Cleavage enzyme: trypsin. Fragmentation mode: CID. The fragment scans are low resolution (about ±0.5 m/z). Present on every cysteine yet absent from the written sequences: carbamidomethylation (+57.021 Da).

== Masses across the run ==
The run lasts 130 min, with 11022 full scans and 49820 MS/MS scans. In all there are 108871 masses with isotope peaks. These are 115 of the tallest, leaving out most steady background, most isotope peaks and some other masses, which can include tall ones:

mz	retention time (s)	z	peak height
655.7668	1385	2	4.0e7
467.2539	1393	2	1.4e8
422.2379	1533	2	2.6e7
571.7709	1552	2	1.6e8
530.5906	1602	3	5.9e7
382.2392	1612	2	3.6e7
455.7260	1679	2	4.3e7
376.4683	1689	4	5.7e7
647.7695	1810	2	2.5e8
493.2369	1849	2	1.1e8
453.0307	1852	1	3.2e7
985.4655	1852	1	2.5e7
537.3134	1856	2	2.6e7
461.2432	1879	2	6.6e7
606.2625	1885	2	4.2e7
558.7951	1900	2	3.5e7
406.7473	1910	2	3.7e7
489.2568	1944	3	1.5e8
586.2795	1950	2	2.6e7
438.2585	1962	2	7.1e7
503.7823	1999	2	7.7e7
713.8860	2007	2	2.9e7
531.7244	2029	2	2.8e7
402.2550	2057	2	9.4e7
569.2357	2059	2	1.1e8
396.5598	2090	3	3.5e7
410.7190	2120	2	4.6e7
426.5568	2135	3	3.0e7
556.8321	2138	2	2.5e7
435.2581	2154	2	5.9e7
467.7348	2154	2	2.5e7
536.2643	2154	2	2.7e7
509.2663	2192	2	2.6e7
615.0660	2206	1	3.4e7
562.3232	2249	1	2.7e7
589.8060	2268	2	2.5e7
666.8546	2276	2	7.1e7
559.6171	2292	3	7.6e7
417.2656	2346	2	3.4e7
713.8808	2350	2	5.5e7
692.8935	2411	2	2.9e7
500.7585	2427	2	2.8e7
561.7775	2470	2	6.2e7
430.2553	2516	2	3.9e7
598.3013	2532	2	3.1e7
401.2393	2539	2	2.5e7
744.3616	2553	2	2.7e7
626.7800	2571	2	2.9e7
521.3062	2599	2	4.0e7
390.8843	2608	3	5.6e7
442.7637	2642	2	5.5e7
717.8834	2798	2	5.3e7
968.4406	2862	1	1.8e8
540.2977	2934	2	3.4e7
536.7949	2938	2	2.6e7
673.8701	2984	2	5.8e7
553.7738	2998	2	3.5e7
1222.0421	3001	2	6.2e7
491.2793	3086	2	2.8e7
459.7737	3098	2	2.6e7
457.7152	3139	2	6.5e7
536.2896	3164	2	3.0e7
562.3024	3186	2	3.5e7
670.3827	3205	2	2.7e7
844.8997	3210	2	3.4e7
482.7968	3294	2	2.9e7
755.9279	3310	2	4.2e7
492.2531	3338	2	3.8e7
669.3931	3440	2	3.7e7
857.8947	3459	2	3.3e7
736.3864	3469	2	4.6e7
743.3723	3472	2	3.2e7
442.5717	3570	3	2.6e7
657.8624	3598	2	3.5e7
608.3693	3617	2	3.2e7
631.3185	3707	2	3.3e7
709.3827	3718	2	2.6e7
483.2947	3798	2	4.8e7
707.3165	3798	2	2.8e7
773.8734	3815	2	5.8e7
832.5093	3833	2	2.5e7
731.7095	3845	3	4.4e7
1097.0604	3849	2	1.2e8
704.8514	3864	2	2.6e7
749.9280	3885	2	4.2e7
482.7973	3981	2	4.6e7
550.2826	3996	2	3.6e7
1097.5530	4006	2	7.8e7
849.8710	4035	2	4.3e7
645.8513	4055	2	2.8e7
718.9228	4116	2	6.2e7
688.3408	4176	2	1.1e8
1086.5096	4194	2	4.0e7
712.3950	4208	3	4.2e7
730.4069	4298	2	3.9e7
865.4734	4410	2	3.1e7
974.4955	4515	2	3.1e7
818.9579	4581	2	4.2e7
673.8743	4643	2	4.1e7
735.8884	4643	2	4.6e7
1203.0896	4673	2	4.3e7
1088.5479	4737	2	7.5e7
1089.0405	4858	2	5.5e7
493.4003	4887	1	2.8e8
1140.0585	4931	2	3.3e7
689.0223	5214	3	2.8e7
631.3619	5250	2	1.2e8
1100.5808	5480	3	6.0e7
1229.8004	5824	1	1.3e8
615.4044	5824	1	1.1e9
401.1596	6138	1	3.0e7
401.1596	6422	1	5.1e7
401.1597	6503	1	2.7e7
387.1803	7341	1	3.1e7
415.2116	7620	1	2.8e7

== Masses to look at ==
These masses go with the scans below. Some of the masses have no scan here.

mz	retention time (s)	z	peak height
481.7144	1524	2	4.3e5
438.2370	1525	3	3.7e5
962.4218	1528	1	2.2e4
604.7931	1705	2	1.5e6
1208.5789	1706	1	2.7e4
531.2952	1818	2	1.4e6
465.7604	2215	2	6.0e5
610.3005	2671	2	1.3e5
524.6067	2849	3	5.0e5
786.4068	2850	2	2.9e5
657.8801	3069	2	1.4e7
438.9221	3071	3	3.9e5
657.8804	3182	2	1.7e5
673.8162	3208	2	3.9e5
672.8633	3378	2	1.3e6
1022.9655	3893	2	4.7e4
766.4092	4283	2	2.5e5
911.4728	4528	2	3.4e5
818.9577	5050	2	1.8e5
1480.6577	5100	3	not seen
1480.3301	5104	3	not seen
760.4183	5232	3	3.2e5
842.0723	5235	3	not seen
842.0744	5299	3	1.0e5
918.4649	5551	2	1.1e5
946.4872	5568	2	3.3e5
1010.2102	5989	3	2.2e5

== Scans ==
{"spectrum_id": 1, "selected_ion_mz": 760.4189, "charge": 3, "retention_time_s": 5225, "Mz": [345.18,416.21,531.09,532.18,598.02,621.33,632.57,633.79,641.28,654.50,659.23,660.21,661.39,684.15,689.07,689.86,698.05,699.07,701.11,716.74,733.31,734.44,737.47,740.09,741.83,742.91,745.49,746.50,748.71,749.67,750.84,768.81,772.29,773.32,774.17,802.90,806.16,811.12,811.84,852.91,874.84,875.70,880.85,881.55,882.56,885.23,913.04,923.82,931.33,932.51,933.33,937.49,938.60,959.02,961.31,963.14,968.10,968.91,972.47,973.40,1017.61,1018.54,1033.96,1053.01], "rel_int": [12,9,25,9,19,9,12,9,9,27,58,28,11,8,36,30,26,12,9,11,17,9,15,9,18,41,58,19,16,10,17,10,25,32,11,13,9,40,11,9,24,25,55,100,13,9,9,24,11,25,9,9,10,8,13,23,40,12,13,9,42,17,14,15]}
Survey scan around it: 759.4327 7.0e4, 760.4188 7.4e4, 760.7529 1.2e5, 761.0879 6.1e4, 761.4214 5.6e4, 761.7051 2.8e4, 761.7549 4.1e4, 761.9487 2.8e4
Assigned peaks: 345.18 = y3+ +VAR, 416.21 = y4+ +A, 531.09 = y5+ +D, 659.23 = y6+ +Q, 772.29 = y7+ +L, 885.23 = y8+ +L, 972.47 = y9+ +S, 598.02 = b10++, 654.50 = b11++ +L, 698.05 = b12++ +S, 811.12 = b14++ +LL, 874.84 = b15++ +Q, 932.51 = b16++ +D, 968.10 = b17++ +A, 1017.61 = b18++ +V, 1053.01 = b19++ +A, 641.28 = y6-H2O+, 745.49 = b13-H2O++, 532.18 = y5+ isotope, 660.21 = y6+ isotope, 973.40 = y9+ isotope
Peptide call: LLEPFTHDQLLSLLQDAVAR
ID confidence: 99%

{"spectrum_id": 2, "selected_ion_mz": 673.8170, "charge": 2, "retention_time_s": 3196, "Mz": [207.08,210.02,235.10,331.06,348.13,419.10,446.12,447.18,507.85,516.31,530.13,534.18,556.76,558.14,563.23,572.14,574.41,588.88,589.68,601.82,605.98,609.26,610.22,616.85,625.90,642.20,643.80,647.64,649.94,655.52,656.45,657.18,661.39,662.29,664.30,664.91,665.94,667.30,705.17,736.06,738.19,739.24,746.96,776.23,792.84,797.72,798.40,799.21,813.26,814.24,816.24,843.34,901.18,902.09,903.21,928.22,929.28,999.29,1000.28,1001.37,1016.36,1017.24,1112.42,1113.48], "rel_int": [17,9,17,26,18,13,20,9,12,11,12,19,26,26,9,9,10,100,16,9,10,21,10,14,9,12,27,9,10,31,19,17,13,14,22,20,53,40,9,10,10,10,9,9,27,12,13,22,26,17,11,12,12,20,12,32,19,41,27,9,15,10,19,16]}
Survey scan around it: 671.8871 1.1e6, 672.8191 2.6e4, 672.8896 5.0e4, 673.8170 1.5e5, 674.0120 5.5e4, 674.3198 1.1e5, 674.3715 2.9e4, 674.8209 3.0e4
Assigned peaks: 331.06 = y3+ +PSK, 446.12 = y4+ +D, 609.26 = y5+ +Y, 813.26 = y7+ +FG, 928.22 = y8+ +D, 999.29 = y9+ +A, 1112.42 = y10+ +L, 556.76 = y10++, 235.10 = b2+ +AY, 348.13 = b3+ +L, 419.10 = b4+ +A, 534.18 = b5+ +D, 738.19 = b7+ +FG, 1016.36 = b9+ +YD, 207.08 = a2+, 664.91 = prec-H2O++, 610.22 = y5+ isotope, 814.24 = y7+ isotope, 929.28 = y8+ isotope, 1000.28 = y9+ isotope, 1017.24 = b9+ isotope
Peptide call: AYLADFGYDPSK
ID confidence: 99%

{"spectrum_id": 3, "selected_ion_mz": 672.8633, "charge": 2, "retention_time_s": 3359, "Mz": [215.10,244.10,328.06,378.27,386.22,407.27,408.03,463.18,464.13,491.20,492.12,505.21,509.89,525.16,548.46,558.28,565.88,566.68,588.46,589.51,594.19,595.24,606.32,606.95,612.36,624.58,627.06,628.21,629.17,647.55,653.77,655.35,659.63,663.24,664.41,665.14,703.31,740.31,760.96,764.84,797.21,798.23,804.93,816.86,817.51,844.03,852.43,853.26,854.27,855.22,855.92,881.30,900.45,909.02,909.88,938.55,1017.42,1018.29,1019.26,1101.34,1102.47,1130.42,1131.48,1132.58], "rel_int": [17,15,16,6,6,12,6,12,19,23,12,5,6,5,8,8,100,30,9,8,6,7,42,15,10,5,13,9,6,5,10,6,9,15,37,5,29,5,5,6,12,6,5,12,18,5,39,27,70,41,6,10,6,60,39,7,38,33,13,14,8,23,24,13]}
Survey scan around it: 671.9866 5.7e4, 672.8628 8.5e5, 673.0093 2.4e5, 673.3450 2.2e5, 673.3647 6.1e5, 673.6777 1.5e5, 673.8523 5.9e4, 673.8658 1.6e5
Assigned peaks: 244.10 = y2+ +PK, 464.13 = y4+ +GY, 627.06 = y5+ +Y, 740.31 = y6+ +I, 797.21 = y7+ +G, 854.27 = y8+ +G, 1017.42 = y9+ +Y, 1130.42 = y10+ +L, 565.88 = y10++, 215.10 = b2+ +TL, 328.06 = b3+ +L, 491.20 = b4+ +Y, 881.30 = b8+, 938.55 = b9+ +G, 1101.34 = b10+ +Y, 463.18 = a4+, 798.23 = y7+ isotope, 855.22 = y8+ isotope, 1102.47 = b10+ isotope
Peptide call: TLLYGGIYGYPK
ID confidence: 99%

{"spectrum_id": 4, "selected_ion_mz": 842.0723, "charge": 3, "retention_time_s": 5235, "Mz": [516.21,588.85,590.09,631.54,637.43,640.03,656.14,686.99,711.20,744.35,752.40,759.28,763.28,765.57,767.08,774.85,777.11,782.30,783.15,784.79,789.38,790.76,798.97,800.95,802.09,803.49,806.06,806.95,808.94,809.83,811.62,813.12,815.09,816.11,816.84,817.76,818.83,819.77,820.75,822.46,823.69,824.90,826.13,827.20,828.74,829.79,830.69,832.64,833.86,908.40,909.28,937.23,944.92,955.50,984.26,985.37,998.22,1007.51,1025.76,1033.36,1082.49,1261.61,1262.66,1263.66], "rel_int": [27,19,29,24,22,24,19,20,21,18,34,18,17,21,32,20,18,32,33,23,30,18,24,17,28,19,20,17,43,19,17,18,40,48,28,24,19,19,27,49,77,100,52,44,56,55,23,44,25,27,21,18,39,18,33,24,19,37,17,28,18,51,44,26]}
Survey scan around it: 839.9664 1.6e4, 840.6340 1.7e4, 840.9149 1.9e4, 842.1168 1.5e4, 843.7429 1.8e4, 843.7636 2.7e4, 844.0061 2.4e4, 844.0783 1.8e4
Assigned peaks: no ion series assigned
Peptide call: none found

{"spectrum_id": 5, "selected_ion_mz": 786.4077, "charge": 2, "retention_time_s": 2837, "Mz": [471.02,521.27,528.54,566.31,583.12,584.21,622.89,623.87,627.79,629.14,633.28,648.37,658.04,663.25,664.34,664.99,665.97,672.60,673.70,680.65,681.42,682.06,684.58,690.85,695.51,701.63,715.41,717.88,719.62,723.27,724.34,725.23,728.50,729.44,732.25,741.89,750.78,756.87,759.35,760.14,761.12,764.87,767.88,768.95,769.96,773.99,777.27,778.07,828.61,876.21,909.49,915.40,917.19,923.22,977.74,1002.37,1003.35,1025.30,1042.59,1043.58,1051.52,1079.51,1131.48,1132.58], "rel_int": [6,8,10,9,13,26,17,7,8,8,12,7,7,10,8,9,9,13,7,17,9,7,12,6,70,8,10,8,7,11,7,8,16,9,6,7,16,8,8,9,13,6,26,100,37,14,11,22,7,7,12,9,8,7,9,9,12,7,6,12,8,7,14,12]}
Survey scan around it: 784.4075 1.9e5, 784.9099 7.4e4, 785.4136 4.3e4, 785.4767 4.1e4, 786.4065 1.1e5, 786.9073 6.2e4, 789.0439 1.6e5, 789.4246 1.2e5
Assigned peaks: 521.27 = y4+, 663.25 = y6+ +AA, 915.40 = y8+ +HD, 1002.37 = y9+ +S, 1131.48 = y10+ +E, 566.31 = y10++, 622.89 = y11++ +I, 672.60 = y12++ +V, 909.49 = b8+, 1051.52 = b10+ +AA, 777.27 = prec-H2O++, 1132.58 = y10+ isotope
Peptide call: DLVIESHDAAFQVK
ID confidence: 99%

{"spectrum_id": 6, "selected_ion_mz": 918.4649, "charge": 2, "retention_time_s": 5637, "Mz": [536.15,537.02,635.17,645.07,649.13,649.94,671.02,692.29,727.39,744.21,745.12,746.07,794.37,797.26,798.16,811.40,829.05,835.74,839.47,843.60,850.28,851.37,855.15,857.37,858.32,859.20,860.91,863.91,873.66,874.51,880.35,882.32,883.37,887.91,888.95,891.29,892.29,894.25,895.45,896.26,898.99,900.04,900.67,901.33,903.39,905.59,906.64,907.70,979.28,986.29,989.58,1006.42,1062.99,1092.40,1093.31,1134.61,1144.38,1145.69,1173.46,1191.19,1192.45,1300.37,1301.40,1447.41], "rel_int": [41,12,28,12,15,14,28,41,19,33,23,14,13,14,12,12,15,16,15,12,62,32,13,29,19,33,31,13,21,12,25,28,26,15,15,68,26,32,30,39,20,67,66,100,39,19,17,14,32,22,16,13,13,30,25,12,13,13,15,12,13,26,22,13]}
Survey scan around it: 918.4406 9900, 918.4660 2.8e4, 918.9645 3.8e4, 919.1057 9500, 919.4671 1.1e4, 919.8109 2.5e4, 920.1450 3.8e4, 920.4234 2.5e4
Assigned peaks: 536.15 = y4+, 635.17 = y5+ +V, 692.29 = y6+ +G, 850.28 = y8+ +GT, 979.28 = y9+ +E, 1092.40 = y10+ +I, 860.91 = y16++, 645.07 = b6+, 744.21 = b7+ +V, 857.37 = b8+ +I, 986.29 = b9+ +E, 1144.38 = b11+ +GT, 1300.37 = b13+ +GV, 1173.46 = y11-H2O+ or a12+, 537.02 = y4+ isotope, 851.37 = y8+ isotope, 858.32 = b8+ isotope, 1093.31 = y10+ isotope, 1301.40 = b13+ isotope
Peptide call: DMGIDLVIEGTGVFVDR
ID confidence: 99%

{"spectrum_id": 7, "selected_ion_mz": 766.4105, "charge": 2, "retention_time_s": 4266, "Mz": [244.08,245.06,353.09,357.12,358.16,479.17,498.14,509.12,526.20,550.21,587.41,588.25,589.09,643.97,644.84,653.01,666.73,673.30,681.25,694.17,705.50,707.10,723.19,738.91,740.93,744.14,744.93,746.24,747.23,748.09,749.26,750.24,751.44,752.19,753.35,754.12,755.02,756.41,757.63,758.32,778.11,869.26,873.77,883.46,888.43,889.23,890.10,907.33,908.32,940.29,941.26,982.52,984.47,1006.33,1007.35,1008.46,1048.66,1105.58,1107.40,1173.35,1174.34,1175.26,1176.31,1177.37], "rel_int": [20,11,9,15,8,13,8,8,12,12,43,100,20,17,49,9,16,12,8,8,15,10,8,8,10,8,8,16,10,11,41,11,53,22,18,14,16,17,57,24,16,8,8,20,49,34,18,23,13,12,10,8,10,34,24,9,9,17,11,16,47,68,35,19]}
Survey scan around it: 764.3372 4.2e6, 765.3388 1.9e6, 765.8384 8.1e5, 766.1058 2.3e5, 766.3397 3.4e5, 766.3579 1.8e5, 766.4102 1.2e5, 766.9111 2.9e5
Assigned peaks: 479.17 = y5+, 550.21 = y6+ +A, 778.11 = y8+ +DL, 907.33 = y9+ +E, 1006.33 = y10+ +V, 1105.58 = y11+ +V, 653.01 = y13++ +QA, 681.25 = y14++ +G, 526.20 = b6+, 869.26 = b9+ +VED, 982.52 = b10+ +L, 509.12 = b6-NH3+, 498.14 = a6+, 757.63 = prec-H2O++, 908.32 = y9+ isotope, 1007.35 = y10+ isotope
Peptide call: GIGQAVVEDLAGFGAK
ID confidence: 99%

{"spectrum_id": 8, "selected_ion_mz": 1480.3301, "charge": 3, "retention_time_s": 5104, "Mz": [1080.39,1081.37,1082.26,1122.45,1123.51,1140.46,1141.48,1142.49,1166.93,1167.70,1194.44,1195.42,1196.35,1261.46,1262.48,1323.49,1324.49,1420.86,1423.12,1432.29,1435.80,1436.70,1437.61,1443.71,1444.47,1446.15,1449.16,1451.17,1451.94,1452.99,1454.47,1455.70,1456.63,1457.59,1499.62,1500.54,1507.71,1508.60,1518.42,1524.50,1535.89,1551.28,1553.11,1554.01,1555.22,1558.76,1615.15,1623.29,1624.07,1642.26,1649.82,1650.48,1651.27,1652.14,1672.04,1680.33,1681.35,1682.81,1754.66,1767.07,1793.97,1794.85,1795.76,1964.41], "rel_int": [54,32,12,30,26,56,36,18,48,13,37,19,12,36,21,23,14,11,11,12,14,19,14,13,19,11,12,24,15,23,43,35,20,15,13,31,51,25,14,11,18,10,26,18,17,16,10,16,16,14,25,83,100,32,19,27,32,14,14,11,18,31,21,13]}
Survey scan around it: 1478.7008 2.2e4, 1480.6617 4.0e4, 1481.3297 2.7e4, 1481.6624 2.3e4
Assigned peaks: 1080.39 = y9+, 1194.44 = y10+ +N, 1323.49 = y11+ +E, 1454.47 = y12+ +M, 1650.48 = y27++, 1140.46 = b11+, 1443.71 = b25++, 1558.76 = b27++ +VM, 1623.29 = b28++ +E, 1680.33 = b29++ +N, 1122.45 = b11-H2O+, 1081.37 = y9+ isotope, 1123.51 = b11-H2O+ isotope, 1141.48 = b11+ isotope, 1195.42 = y10+ isotope, 1324.49 = y11+ isotope
Peptide call: TFHGAPAEESIPQFDTQQYYSTMQQVMENPQFMAMAER
ID confidence: 60%

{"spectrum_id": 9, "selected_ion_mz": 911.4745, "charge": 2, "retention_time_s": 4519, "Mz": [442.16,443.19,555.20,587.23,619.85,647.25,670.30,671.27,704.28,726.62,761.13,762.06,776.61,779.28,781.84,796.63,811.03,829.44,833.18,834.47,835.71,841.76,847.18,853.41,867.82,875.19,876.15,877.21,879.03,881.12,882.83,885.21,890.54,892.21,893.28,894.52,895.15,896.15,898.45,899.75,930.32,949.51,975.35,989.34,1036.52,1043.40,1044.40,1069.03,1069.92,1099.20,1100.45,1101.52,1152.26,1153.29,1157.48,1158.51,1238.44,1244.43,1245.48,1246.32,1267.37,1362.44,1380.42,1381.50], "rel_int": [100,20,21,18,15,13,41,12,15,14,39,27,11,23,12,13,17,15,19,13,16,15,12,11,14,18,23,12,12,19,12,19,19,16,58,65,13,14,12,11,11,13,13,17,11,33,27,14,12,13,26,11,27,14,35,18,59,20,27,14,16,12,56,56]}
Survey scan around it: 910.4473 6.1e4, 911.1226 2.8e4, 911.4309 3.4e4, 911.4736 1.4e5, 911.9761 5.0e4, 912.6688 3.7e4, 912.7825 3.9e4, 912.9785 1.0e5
Assigned peaks: 442.16 = y4+, 555.20 = y5+ +I, 670.30 = y6+ +D, 833.18 = y7+ +Y, 1043.40 = y9+ +PL, 1100.45 = y10+ +G, 1157.48 = y11+ +G, 1244.43 = y12+ +S, 779.28 = b8+, 876.15 = b9+ +P, 989.34 = b10+ +L, 1152.26 = b11+ +Y, 1267.37 = b12+ +D, 1380.42 = b13+ +I, 647.25 = b6-H2O+, 704.28 = b7-H2O+, 1362.44 = b13-H2O+, 761.13 = y14++ or b8-H2O+, 443.19 = y4+ isotope, 671.27 = y6+ isotope, 877.21 = b9+ isotope, 1044.40 = y9+ isotope, 1101.52 = y10+ isotope, 1153.29 = b11+ isotope, 1158.51 = y11+ isotope, 1381.50 = b13+ isotope
Peptide call: DSVYLSGGPLYDIPLGR
ID confidence: 99%

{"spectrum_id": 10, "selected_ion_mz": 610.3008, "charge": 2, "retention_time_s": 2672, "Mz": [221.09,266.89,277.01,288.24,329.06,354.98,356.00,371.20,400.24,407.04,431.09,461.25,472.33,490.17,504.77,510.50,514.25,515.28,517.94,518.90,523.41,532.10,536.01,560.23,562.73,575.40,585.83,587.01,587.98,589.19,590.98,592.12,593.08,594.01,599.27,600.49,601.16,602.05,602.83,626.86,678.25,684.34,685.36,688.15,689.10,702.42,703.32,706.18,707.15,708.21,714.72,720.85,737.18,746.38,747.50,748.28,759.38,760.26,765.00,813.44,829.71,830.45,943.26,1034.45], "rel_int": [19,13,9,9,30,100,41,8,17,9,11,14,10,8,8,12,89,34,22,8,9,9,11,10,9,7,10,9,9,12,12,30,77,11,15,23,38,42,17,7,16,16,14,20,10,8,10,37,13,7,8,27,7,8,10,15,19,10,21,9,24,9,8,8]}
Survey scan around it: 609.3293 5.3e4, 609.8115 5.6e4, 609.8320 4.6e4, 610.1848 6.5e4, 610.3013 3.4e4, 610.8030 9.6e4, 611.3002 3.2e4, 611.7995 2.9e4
Assigned peaks: 288.24 = y2+ +LR, 514.25 = y4+ +PE, 684.34 = y6+ +GI, 813.44 = y7+ +E, 221.09 = b2+ +YG, 407.04 = b4+ +AD, 593.08 = b6+ +EG, 706.18 = b7+ +I, 688.15 = b7-H2O+, 678.25 = a7+, 601.16 = prec-H2O++, 602.05 = prec-NH3++, 515.28 = y4+ isotope, 594.01 = b6+ isotope, 689.10 = b7-H2O+ isotope, 707.15 = b7+ isotope
Peptide call: YGADEGIPELR
ID confidence: 95%

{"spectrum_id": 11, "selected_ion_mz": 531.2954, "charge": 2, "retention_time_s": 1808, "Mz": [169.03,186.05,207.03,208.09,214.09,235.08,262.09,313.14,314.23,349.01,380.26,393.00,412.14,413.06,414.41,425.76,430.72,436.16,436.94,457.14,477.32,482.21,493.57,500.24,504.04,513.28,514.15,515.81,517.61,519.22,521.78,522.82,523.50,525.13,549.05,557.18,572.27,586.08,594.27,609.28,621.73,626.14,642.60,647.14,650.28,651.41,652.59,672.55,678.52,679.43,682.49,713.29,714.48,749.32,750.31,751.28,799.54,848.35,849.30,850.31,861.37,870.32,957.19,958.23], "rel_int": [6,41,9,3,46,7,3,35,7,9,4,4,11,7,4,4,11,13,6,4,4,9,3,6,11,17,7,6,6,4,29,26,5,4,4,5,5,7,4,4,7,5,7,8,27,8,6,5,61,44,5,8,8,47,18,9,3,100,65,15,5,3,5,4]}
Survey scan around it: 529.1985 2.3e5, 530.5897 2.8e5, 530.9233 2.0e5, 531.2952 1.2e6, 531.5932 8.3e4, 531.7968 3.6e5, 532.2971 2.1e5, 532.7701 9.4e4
Assigned peaks: 262.09 = y2+ +DK, 349.01 = y3+ +S, 436.16 = y4+ +S, 650.28 = y6+ +TI, 749.32 = y7+ +V, 848.35 = y8+ +V, 214.09 = b2+ +NV, 313.14 = b3+ +V, 412.14 = b4+ +V, 513.28 = b5+ +T, 713.29 = b7+ +IS, 609.28 = b6-NH3+, 186.05 = a2+, 514.15 = b5+ isotope, 651.41 = y6+ isotope, 750.31 = y7+ isotope, 849.30 = y8+ isotope
Peptide call: NVVVTISSDK
ID confidence: 99%

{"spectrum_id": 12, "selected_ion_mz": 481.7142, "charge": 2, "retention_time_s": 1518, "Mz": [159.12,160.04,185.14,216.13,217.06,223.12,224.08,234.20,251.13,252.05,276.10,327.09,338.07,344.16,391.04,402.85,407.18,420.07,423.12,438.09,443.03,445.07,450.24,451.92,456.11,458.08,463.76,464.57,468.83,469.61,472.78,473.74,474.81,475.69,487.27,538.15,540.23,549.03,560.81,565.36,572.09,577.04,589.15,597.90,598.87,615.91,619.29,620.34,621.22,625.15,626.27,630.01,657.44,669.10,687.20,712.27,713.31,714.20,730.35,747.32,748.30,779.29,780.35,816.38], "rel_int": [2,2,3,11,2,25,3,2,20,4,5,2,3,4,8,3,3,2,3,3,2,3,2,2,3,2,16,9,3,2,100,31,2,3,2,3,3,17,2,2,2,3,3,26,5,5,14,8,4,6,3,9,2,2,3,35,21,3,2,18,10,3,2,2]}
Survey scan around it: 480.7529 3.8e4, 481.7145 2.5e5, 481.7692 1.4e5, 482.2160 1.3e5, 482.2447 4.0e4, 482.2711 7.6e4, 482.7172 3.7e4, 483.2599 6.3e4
Assigned peaks: 276.10 = y2+ +TR, 391.04 = y3+ +D, 538.15 = y4+ +F, 625.15 = y5+ +S, 712.27 = y6+ +S, 251.13 = b2+ +SY, 338.07 = b3+ +S, 687.20 = b6+ +SFD, 407.18 = b4-H2O+, 223.12 = a2+, 472.78 = prec-H2O++, 626.27 = y5+ isotope, 713.31 = y6+ isotope
Peptide call: SYSSFDTR
ID confidence: 99%

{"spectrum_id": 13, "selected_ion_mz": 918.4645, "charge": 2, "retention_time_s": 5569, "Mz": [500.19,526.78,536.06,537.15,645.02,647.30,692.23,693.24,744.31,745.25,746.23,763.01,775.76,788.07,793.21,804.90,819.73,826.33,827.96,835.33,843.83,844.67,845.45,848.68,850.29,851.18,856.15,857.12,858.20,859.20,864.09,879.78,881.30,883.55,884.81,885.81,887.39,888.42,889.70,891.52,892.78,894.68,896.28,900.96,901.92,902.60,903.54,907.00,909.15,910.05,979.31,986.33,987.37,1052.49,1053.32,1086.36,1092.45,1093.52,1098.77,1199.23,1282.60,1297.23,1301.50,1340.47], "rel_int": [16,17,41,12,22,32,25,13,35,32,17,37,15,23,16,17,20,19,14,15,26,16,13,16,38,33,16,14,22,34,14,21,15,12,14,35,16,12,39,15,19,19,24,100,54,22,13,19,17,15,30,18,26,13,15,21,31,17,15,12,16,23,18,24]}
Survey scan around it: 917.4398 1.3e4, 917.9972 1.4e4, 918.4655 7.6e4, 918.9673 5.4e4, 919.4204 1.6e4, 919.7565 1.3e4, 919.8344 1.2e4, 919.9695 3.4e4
The same precursor as scan 6. Recurring here: that scan's b6+, b7+, b9+, y4+, y6+, y8+, y9+ and y10+.
Assigned peaks: 536.06 = y4+, 692.23 = y6+ +GV, 793.21 = y7+ +T, 850.29 = y8+ +G, 979.31 = y9+ +E, 1092.45 = y10+ +I, 645.02 = b6+, 744.31 = b7+ +V, 986.33 = b9+ +IE, 537.15 = y4+ isotope, 693.24 = y6+ isotope, 1093.52 = y10+ isotope
Peptide call: DMGIDLVIEGTGVFVDR
ID confidence: 70%

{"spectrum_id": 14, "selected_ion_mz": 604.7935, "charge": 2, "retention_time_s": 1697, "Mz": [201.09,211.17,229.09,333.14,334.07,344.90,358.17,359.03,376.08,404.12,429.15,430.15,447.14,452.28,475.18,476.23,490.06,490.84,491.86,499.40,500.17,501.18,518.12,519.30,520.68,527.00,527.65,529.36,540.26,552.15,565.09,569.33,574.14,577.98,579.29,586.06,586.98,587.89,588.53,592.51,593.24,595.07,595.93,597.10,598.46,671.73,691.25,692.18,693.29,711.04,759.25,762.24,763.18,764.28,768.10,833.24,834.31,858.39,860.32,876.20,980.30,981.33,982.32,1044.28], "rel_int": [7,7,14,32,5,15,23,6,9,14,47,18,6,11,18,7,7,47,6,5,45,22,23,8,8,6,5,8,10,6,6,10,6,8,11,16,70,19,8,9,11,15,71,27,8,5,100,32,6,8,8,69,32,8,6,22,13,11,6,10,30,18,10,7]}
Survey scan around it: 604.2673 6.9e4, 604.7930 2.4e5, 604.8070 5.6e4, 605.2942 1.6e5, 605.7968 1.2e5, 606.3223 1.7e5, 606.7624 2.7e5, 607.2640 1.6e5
Assigned peaks: 333.14 = y3+ +GEK, 404.12 = y4+ +A, 475.18 = y5+ +A, 691.25 = y7+ +SE, 762.24 = y8+ +A, 833.24 = y9+ +A, 980.30 = y10+ +F, 490.84 = y10++, 540.26 = y11++ +V, 229.09 = b2+ +EV, 376.08 = b3+ +F, 447.14 = b4+ +A, 518.12 = b5+ +A, 876.20 = b9+, 211.17 = b2-H2O+, 358.17 = b3-H2O+, 429.15 = b4-H2O+, 500.17 = b5-H2O+, 858.39 = b9-H2O+, 1044.28 = b11-H2O+, 201.09 = a2+, 490.06 = a5+, 595.93 = prec-H2O++, 359.03 = b3-H2O+ isotope, 430.15 = b4-H2O+ isotope, 476.23 = y5+ isotope, 519.30 = b5+ isotope, 692.18 = y7+ isotope, 763.18 = y8+ isotope, 834.31 = y9+ isotope, 981.33 = y10+ isotope
Peptide call: EVFAASEAAGEK
ID confidence: 99%

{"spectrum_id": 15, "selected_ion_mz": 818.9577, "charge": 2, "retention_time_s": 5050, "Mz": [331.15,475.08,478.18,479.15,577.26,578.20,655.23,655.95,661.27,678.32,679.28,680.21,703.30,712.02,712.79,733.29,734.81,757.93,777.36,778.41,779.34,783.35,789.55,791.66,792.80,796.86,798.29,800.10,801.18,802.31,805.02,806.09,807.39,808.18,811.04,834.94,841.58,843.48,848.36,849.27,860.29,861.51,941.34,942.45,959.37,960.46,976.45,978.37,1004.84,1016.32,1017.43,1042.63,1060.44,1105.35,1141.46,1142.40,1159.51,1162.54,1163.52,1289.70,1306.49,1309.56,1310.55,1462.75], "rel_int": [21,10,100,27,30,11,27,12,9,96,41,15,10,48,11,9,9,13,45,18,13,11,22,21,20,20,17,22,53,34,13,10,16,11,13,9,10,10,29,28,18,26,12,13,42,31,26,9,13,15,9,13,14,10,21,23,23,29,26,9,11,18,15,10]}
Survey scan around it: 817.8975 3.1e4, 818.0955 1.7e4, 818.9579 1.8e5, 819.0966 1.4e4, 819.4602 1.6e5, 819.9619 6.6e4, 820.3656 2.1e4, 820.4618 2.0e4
Assigned peaks: 331.15 = y3+ +GVR, 478.18 = y4+ +F, 577.26 = y5+ +V, 678.32 = y6+ +T, 777.36 = y7+ +V, 848.36 = y8+ +A, 976.45 = y9+ +Q, 1162.54 = y11+ +GE, 1309.56 = y12+ +F, 655.23 = y12++, 712.02 = y13++ +L, 475.08 = b4+, 661.27 = b6+ +GE, 860.29 = b8+ +QA, 959.37 = b9+ +V, 1060.44 = b10+ +T, 1159.51 = b11+ +V, 1306.49 = b12+ +F, 1462.75 = b14+ +GV, 941.34 = b9-H2O+, 942.45 = b9-NH3+, 1141.46 = b11-H2O+, 479.15 = y4+ isotope, 578.20 = y5+ isotope, 679.28 = y6+ isotope, 778.41 = y7+ isotope, 960.46 = b9+ isotope, 1163.52 = y11+ isotope, 1310.55 = y12+ isotope
Peptide call: TLLFGEQAVTVFGVR
ID confidence: 99%

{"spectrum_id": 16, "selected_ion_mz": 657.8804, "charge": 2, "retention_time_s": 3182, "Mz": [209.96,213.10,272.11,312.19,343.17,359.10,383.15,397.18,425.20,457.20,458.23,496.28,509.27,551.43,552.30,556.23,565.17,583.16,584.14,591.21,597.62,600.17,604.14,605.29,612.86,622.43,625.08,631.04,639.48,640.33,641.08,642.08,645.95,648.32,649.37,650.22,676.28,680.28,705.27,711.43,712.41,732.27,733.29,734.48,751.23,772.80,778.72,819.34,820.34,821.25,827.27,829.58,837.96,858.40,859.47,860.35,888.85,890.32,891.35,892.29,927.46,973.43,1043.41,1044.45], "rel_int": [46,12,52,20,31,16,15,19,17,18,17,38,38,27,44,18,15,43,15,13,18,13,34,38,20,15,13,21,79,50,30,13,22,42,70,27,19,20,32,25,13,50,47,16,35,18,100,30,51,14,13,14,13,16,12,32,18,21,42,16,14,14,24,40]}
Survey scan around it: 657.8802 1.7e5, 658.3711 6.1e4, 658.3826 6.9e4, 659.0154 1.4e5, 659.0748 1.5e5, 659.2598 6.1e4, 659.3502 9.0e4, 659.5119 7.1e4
Assigned peaks: 272.11 = y2+ +PR, 343.17 = y3+ +A, 457.20 = y4+ +N, 604.14 = y5+ +F, 732.27 = y7+ +GA, 819.34 = y8+ +S, 890.32 = y9+ +A, 213.10 = b2+ +LV, 312.19 = b3+ +V, 425.20 = b4+ +I, 496.28 = b5+ +A, 711.43 = b8+ +SGA, 858.40 = b9+ +F, 1043.41 = b11+ +NA, 397.18 = a4+, 712.41 = b8+ isotope
Peptide call: LVVIASGAFNAPR
ID confidence: 99%

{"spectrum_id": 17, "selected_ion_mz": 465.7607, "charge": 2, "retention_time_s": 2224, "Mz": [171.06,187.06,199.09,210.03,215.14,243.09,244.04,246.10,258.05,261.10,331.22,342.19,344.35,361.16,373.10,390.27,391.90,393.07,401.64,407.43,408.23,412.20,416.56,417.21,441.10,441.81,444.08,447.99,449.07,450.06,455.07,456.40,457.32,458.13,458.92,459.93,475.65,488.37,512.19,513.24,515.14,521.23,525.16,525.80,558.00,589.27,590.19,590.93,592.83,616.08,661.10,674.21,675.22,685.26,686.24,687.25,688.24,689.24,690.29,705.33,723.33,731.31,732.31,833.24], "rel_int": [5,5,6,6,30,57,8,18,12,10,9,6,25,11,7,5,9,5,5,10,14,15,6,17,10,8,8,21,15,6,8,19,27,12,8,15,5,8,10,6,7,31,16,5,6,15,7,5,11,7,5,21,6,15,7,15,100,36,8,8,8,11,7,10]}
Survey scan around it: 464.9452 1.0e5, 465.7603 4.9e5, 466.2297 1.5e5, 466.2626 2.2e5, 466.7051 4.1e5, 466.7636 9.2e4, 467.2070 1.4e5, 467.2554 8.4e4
Assigned peaks: 246.10 = y2+ +VK, 361.16 = y3+ +D, 589.27 = y5+ +EV, 688.24 = y6+ +V, 243.09 = b2+ +LE, 342.19 = b3+ +V, 685.26 = b6+ +EVD, 215.14 = a2+, 590.19 = y5+ isotope, 686.24 = b6+ isotope, 689.24 = y6+ isotope
Peptide call: LEVEVDVK
ID confidence: 98%

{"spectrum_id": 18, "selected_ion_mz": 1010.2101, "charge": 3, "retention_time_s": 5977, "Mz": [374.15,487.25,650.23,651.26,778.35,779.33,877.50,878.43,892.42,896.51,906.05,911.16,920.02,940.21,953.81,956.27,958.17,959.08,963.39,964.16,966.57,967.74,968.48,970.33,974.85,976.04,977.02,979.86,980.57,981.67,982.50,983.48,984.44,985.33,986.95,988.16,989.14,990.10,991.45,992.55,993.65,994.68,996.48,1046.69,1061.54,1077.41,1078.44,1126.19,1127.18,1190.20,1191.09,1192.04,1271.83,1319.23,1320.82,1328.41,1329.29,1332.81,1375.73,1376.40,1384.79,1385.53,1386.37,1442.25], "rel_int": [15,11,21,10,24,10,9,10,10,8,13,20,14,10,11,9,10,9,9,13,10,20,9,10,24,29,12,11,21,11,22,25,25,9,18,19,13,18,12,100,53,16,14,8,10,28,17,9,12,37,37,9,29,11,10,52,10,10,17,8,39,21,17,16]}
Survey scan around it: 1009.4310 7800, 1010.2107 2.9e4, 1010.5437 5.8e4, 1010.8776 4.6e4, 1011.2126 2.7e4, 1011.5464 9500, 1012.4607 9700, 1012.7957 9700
Assigned peaks: 374.15 = y3+ +LNK, 487.25 = y4+ +L, 650.23 = y5+ +Y, 778.35 = y6+ +Q, 877.50 = y7+ +V, 1077.41 = y9+ +AE, 982.50 = b8+, 920.02 = b16++, 1126.19 = b20++, 1190.20 = b21++ +Q, 1271.83 = b22++ +Y, 1328.41 = b23++ +L, 1384.79 = b24++ +L, 1061.54 = b9-H2O+, 1319.23 = b23-H2O++, 1375.73 = b24-H2O++, 911.16 = y16++ or b16-H2O++, 651.26 = y5+ isotope, 779.33 = y6+ isotope, 1078.44 = y9+ isotope
Peptide call: KFETLSYLPELSETSLLAEVQYLLNK
ID confidence: 90%

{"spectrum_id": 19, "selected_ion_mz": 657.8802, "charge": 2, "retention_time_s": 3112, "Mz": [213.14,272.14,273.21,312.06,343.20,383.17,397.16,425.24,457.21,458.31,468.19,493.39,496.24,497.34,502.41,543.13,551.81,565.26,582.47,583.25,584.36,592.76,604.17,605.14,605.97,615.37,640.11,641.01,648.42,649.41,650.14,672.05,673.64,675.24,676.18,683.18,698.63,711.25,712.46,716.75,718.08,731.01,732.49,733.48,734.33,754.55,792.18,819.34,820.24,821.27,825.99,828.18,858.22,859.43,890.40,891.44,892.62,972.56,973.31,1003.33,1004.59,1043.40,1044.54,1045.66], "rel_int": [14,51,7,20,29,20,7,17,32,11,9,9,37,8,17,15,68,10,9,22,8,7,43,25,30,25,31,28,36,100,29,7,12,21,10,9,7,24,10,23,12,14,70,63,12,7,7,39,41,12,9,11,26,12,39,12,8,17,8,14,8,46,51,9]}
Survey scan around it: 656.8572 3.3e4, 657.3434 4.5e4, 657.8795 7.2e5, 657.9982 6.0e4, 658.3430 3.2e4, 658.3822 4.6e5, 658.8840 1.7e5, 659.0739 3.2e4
The same precursor as scan 16. Shared peaks include that scan's b11+, y2+, y3+, y4+, y5+, y7+, y8+ and y9+.
Assigned peaks: 272.14 = y2+ +PR, 343.20 = y3+ +A, 457.21 = y4+ +N, 604.17 = y5+ +F, 675.24 = y6+ +A, 732.49 = y7+ +G, 819.34 = y8+ +S, 890.40 = y9+ +A, 1003.33 = y10+ +I, 502.41 = y10++, 551.81 = y11++ +V, 213.14 = b2+ +LV, 312.06 = b3+ +V, 425.24 = b4+ +I, 496.24 = b5+ +A, 583.25 = b6+ +S, 640.11 = b7+ +G, 711.25 = b8+ +A, 858.22 = b9+ +F, 972.56 = b10+ +N, 1043.40 = b11+ +A, 565.26 = b6-H2O+, 397.16 = a4+, 468.19 = a5+, 648.42 = prec-H2O++, 458.31 = y4+ isotope, 497.34 = b5+ isotope, 584.36 = b6+ isotope, 676.18 = y6+ isotope, 891.44 = y9+ isotope
Peptide call: LVVIASGAFNAPR
ID confidence: 99%

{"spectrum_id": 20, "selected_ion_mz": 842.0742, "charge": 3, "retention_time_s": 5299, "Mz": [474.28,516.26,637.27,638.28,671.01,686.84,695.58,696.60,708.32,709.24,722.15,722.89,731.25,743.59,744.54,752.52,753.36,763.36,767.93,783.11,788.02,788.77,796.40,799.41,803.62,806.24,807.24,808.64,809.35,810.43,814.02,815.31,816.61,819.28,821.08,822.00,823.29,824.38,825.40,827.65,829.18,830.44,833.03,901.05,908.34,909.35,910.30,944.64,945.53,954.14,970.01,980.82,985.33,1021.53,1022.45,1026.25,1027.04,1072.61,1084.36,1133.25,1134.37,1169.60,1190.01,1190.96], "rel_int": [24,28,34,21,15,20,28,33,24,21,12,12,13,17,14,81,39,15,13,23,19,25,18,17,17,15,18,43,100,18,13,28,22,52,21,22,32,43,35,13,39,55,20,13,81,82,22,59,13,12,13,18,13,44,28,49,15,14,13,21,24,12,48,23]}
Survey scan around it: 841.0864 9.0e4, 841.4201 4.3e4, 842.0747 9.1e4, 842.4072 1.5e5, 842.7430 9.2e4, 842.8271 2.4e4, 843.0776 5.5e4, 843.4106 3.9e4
Assigned peaks: 474.28 = y4+, 637.27 = y5+ +Y, 708.32 = y6+ +A, 908.34 = y8+ +AE, 1021.53 = y9+ +I, 752.52 = b13++, 809.35 = b14++ +I, 909.35 = b16++ +AE, 944.64 = b17++ +A, 1026.25 = b18++ +Y, 1133.25 = b20++ +DV, 1190.01 = b21++ +L, 686.84 = b12-H2O++, 1022.45 = y9+ isotope
Peptide call: MIHN[Deamidated]GIEYGDMQLIAEAYDVLK
ID confidence: 80%

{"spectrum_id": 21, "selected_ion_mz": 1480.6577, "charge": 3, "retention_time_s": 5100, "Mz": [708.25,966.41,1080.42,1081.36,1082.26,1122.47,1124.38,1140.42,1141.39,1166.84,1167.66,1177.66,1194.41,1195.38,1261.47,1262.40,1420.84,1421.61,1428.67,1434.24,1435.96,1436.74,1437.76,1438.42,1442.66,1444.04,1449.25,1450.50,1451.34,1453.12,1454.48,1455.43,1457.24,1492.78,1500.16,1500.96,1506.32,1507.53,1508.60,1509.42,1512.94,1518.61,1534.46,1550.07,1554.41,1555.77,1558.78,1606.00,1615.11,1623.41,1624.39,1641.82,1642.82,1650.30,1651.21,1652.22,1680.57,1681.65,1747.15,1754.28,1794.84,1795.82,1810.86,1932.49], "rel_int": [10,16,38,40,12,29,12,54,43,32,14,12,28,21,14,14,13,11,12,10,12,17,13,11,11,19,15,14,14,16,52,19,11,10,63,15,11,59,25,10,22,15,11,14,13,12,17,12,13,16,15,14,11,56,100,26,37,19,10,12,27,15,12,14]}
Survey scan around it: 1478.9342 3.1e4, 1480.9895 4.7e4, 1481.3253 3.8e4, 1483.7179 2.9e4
Assigned peaks: 708.25 = y6+, 1080.42 = y9+ +PQF, 1194.41 = y10+ +N, 1454.48 = y12+ +ME, 1681.65 = y14+ +QV, 1650.30 = y27++, 1140.42 = b11+, 1444.04 = b25++, 1558.78 = b27++ +VM, 1623.41 = b28++ +E, 1680.57 = b29++ +N, 1122.47 = b11-H2O+, 1141.39 = b11+ isotope, 1195.38 = y10+ isotope, 1455.43 = y12+ isotope
Peptide call: TFHGAPAEESIPQFDTQQYYSTMQQVMENPQFMAMAER isolated at M+1
ID confidence: 55%

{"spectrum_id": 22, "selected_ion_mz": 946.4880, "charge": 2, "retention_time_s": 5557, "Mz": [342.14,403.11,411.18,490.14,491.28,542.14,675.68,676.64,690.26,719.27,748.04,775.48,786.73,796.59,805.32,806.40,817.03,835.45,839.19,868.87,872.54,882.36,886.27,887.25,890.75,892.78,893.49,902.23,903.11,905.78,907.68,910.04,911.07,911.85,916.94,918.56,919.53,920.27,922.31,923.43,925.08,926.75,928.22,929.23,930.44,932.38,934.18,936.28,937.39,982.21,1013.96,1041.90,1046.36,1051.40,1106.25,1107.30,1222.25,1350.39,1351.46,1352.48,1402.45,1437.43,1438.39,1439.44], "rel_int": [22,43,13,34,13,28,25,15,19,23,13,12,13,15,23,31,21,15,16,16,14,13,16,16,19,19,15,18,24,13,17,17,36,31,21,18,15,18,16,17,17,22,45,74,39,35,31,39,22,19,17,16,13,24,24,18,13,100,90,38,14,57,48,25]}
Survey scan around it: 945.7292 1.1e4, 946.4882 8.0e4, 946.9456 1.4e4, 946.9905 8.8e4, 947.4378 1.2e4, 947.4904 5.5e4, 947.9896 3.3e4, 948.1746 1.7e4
Assigned peaks: 403.11 = y3+ +PMR, 490.14 = y4+ +S, 690.26 = y6+ +SL, 805.32 = y7+ +D, 936.28 = y8+ +M, 1106.25 = y10+ +GL, 1350.39 = y12+ +PF, 675.68 = y12++, 1437.43 = y13+ +S, 719.27 = y13++, 342.14 = b3+ +LLD, 542.14 = b5+ +IS, 1402.45 = b13+, 491.28 = y4+ isotope, 1107.30 = y10+ isotope, 1351.46 = y12+ isotope, 1438.39 = y13+ isotope
Peptide call: LLDISPFGLMDSLSPMR
ID confidence: 99%

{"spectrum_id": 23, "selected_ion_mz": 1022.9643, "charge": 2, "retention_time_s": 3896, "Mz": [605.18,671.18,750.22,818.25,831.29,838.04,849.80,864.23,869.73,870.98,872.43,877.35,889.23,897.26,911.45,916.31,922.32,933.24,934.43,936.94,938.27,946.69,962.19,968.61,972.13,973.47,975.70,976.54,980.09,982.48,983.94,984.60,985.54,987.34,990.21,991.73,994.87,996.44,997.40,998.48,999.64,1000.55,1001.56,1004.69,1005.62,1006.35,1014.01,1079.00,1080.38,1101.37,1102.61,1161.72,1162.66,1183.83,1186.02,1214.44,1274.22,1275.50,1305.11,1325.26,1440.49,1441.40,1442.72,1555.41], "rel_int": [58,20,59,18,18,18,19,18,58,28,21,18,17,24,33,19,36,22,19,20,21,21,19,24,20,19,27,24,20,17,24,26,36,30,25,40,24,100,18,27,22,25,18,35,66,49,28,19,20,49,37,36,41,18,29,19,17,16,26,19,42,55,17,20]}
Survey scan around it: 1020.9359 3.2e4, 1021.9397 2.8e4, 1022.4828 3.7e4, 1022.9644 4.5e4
Assigned peaks: 897.26 = y7+, 1101.37 = y9+ +GF, 1214.44 = y10+ +L, 1440.49 = y12+ +PE, 605.18 = b5+, 831.29 = b7+ +PE, 1014.01 = prec-H2O++
Peptide call: [Gln->pyro-Glu]-QLHENPELGFEEFETSR
ID confidence: 60%

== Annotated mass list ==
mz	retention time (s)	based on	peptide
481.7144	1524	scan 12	SYSSFDTR
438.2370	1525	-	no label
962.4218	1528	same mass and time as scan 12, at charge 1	SYSSFDTR
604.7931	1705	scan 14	EVFAASEAAGEK
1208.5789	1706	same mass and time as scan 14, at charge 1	EVFAASEAAGEK
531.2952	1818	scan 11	NVVVTISSDK
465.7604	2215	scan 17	LEVEVDVK
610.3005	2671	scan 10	YGADEGIPELR
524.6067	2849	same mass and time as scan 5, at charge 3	DLVIESHDAAFQVK
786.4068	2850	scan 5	DLVIESHDAAFQVK
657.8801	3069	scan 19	LVVIASGAFNAPR
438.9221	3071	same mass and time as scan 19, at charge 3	LVVIASGAFNAPR
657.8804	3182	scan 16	LVVIASGAFNAPR
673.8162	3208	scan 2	AYLADFGYDPSK
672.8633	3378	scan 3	TLLYGGIYGYPK
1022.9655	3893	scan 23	[Gln->pyro-Glu]-QLHENPELGFEEFETSR (uncertain)
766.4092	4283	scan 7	GIGQAVVEDLAGFGAK
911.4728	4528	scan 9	DSVYLSGGPLYDIPLGR
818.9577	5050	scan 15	TLLFGEQAVTVFGVR
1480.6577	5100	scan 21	TFHGAPAEESIPQFDTQQYYSTMQQVMENPQFMAMAER isolated at M+1 (uncertain)
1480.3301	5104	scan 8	TFHGAPAEESIPQFDTQQYYSTMQQVMENPQFMAMAER (uncertain)
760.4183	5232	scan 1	LLEPFTHDQLLSLLQDAVAR
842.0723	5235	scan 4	no label
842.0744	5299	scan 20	MIHN[Deamidated]GIEYGDMQLIAEAYDVLK (uncertain)
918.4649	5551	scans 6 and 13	DMGIDLVIEGTGVFVDR
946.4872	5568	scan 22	LLDISPFGLMDSLSPMR
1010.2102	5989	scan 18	KFETLSYLPELSETSLLAEVQYLLNK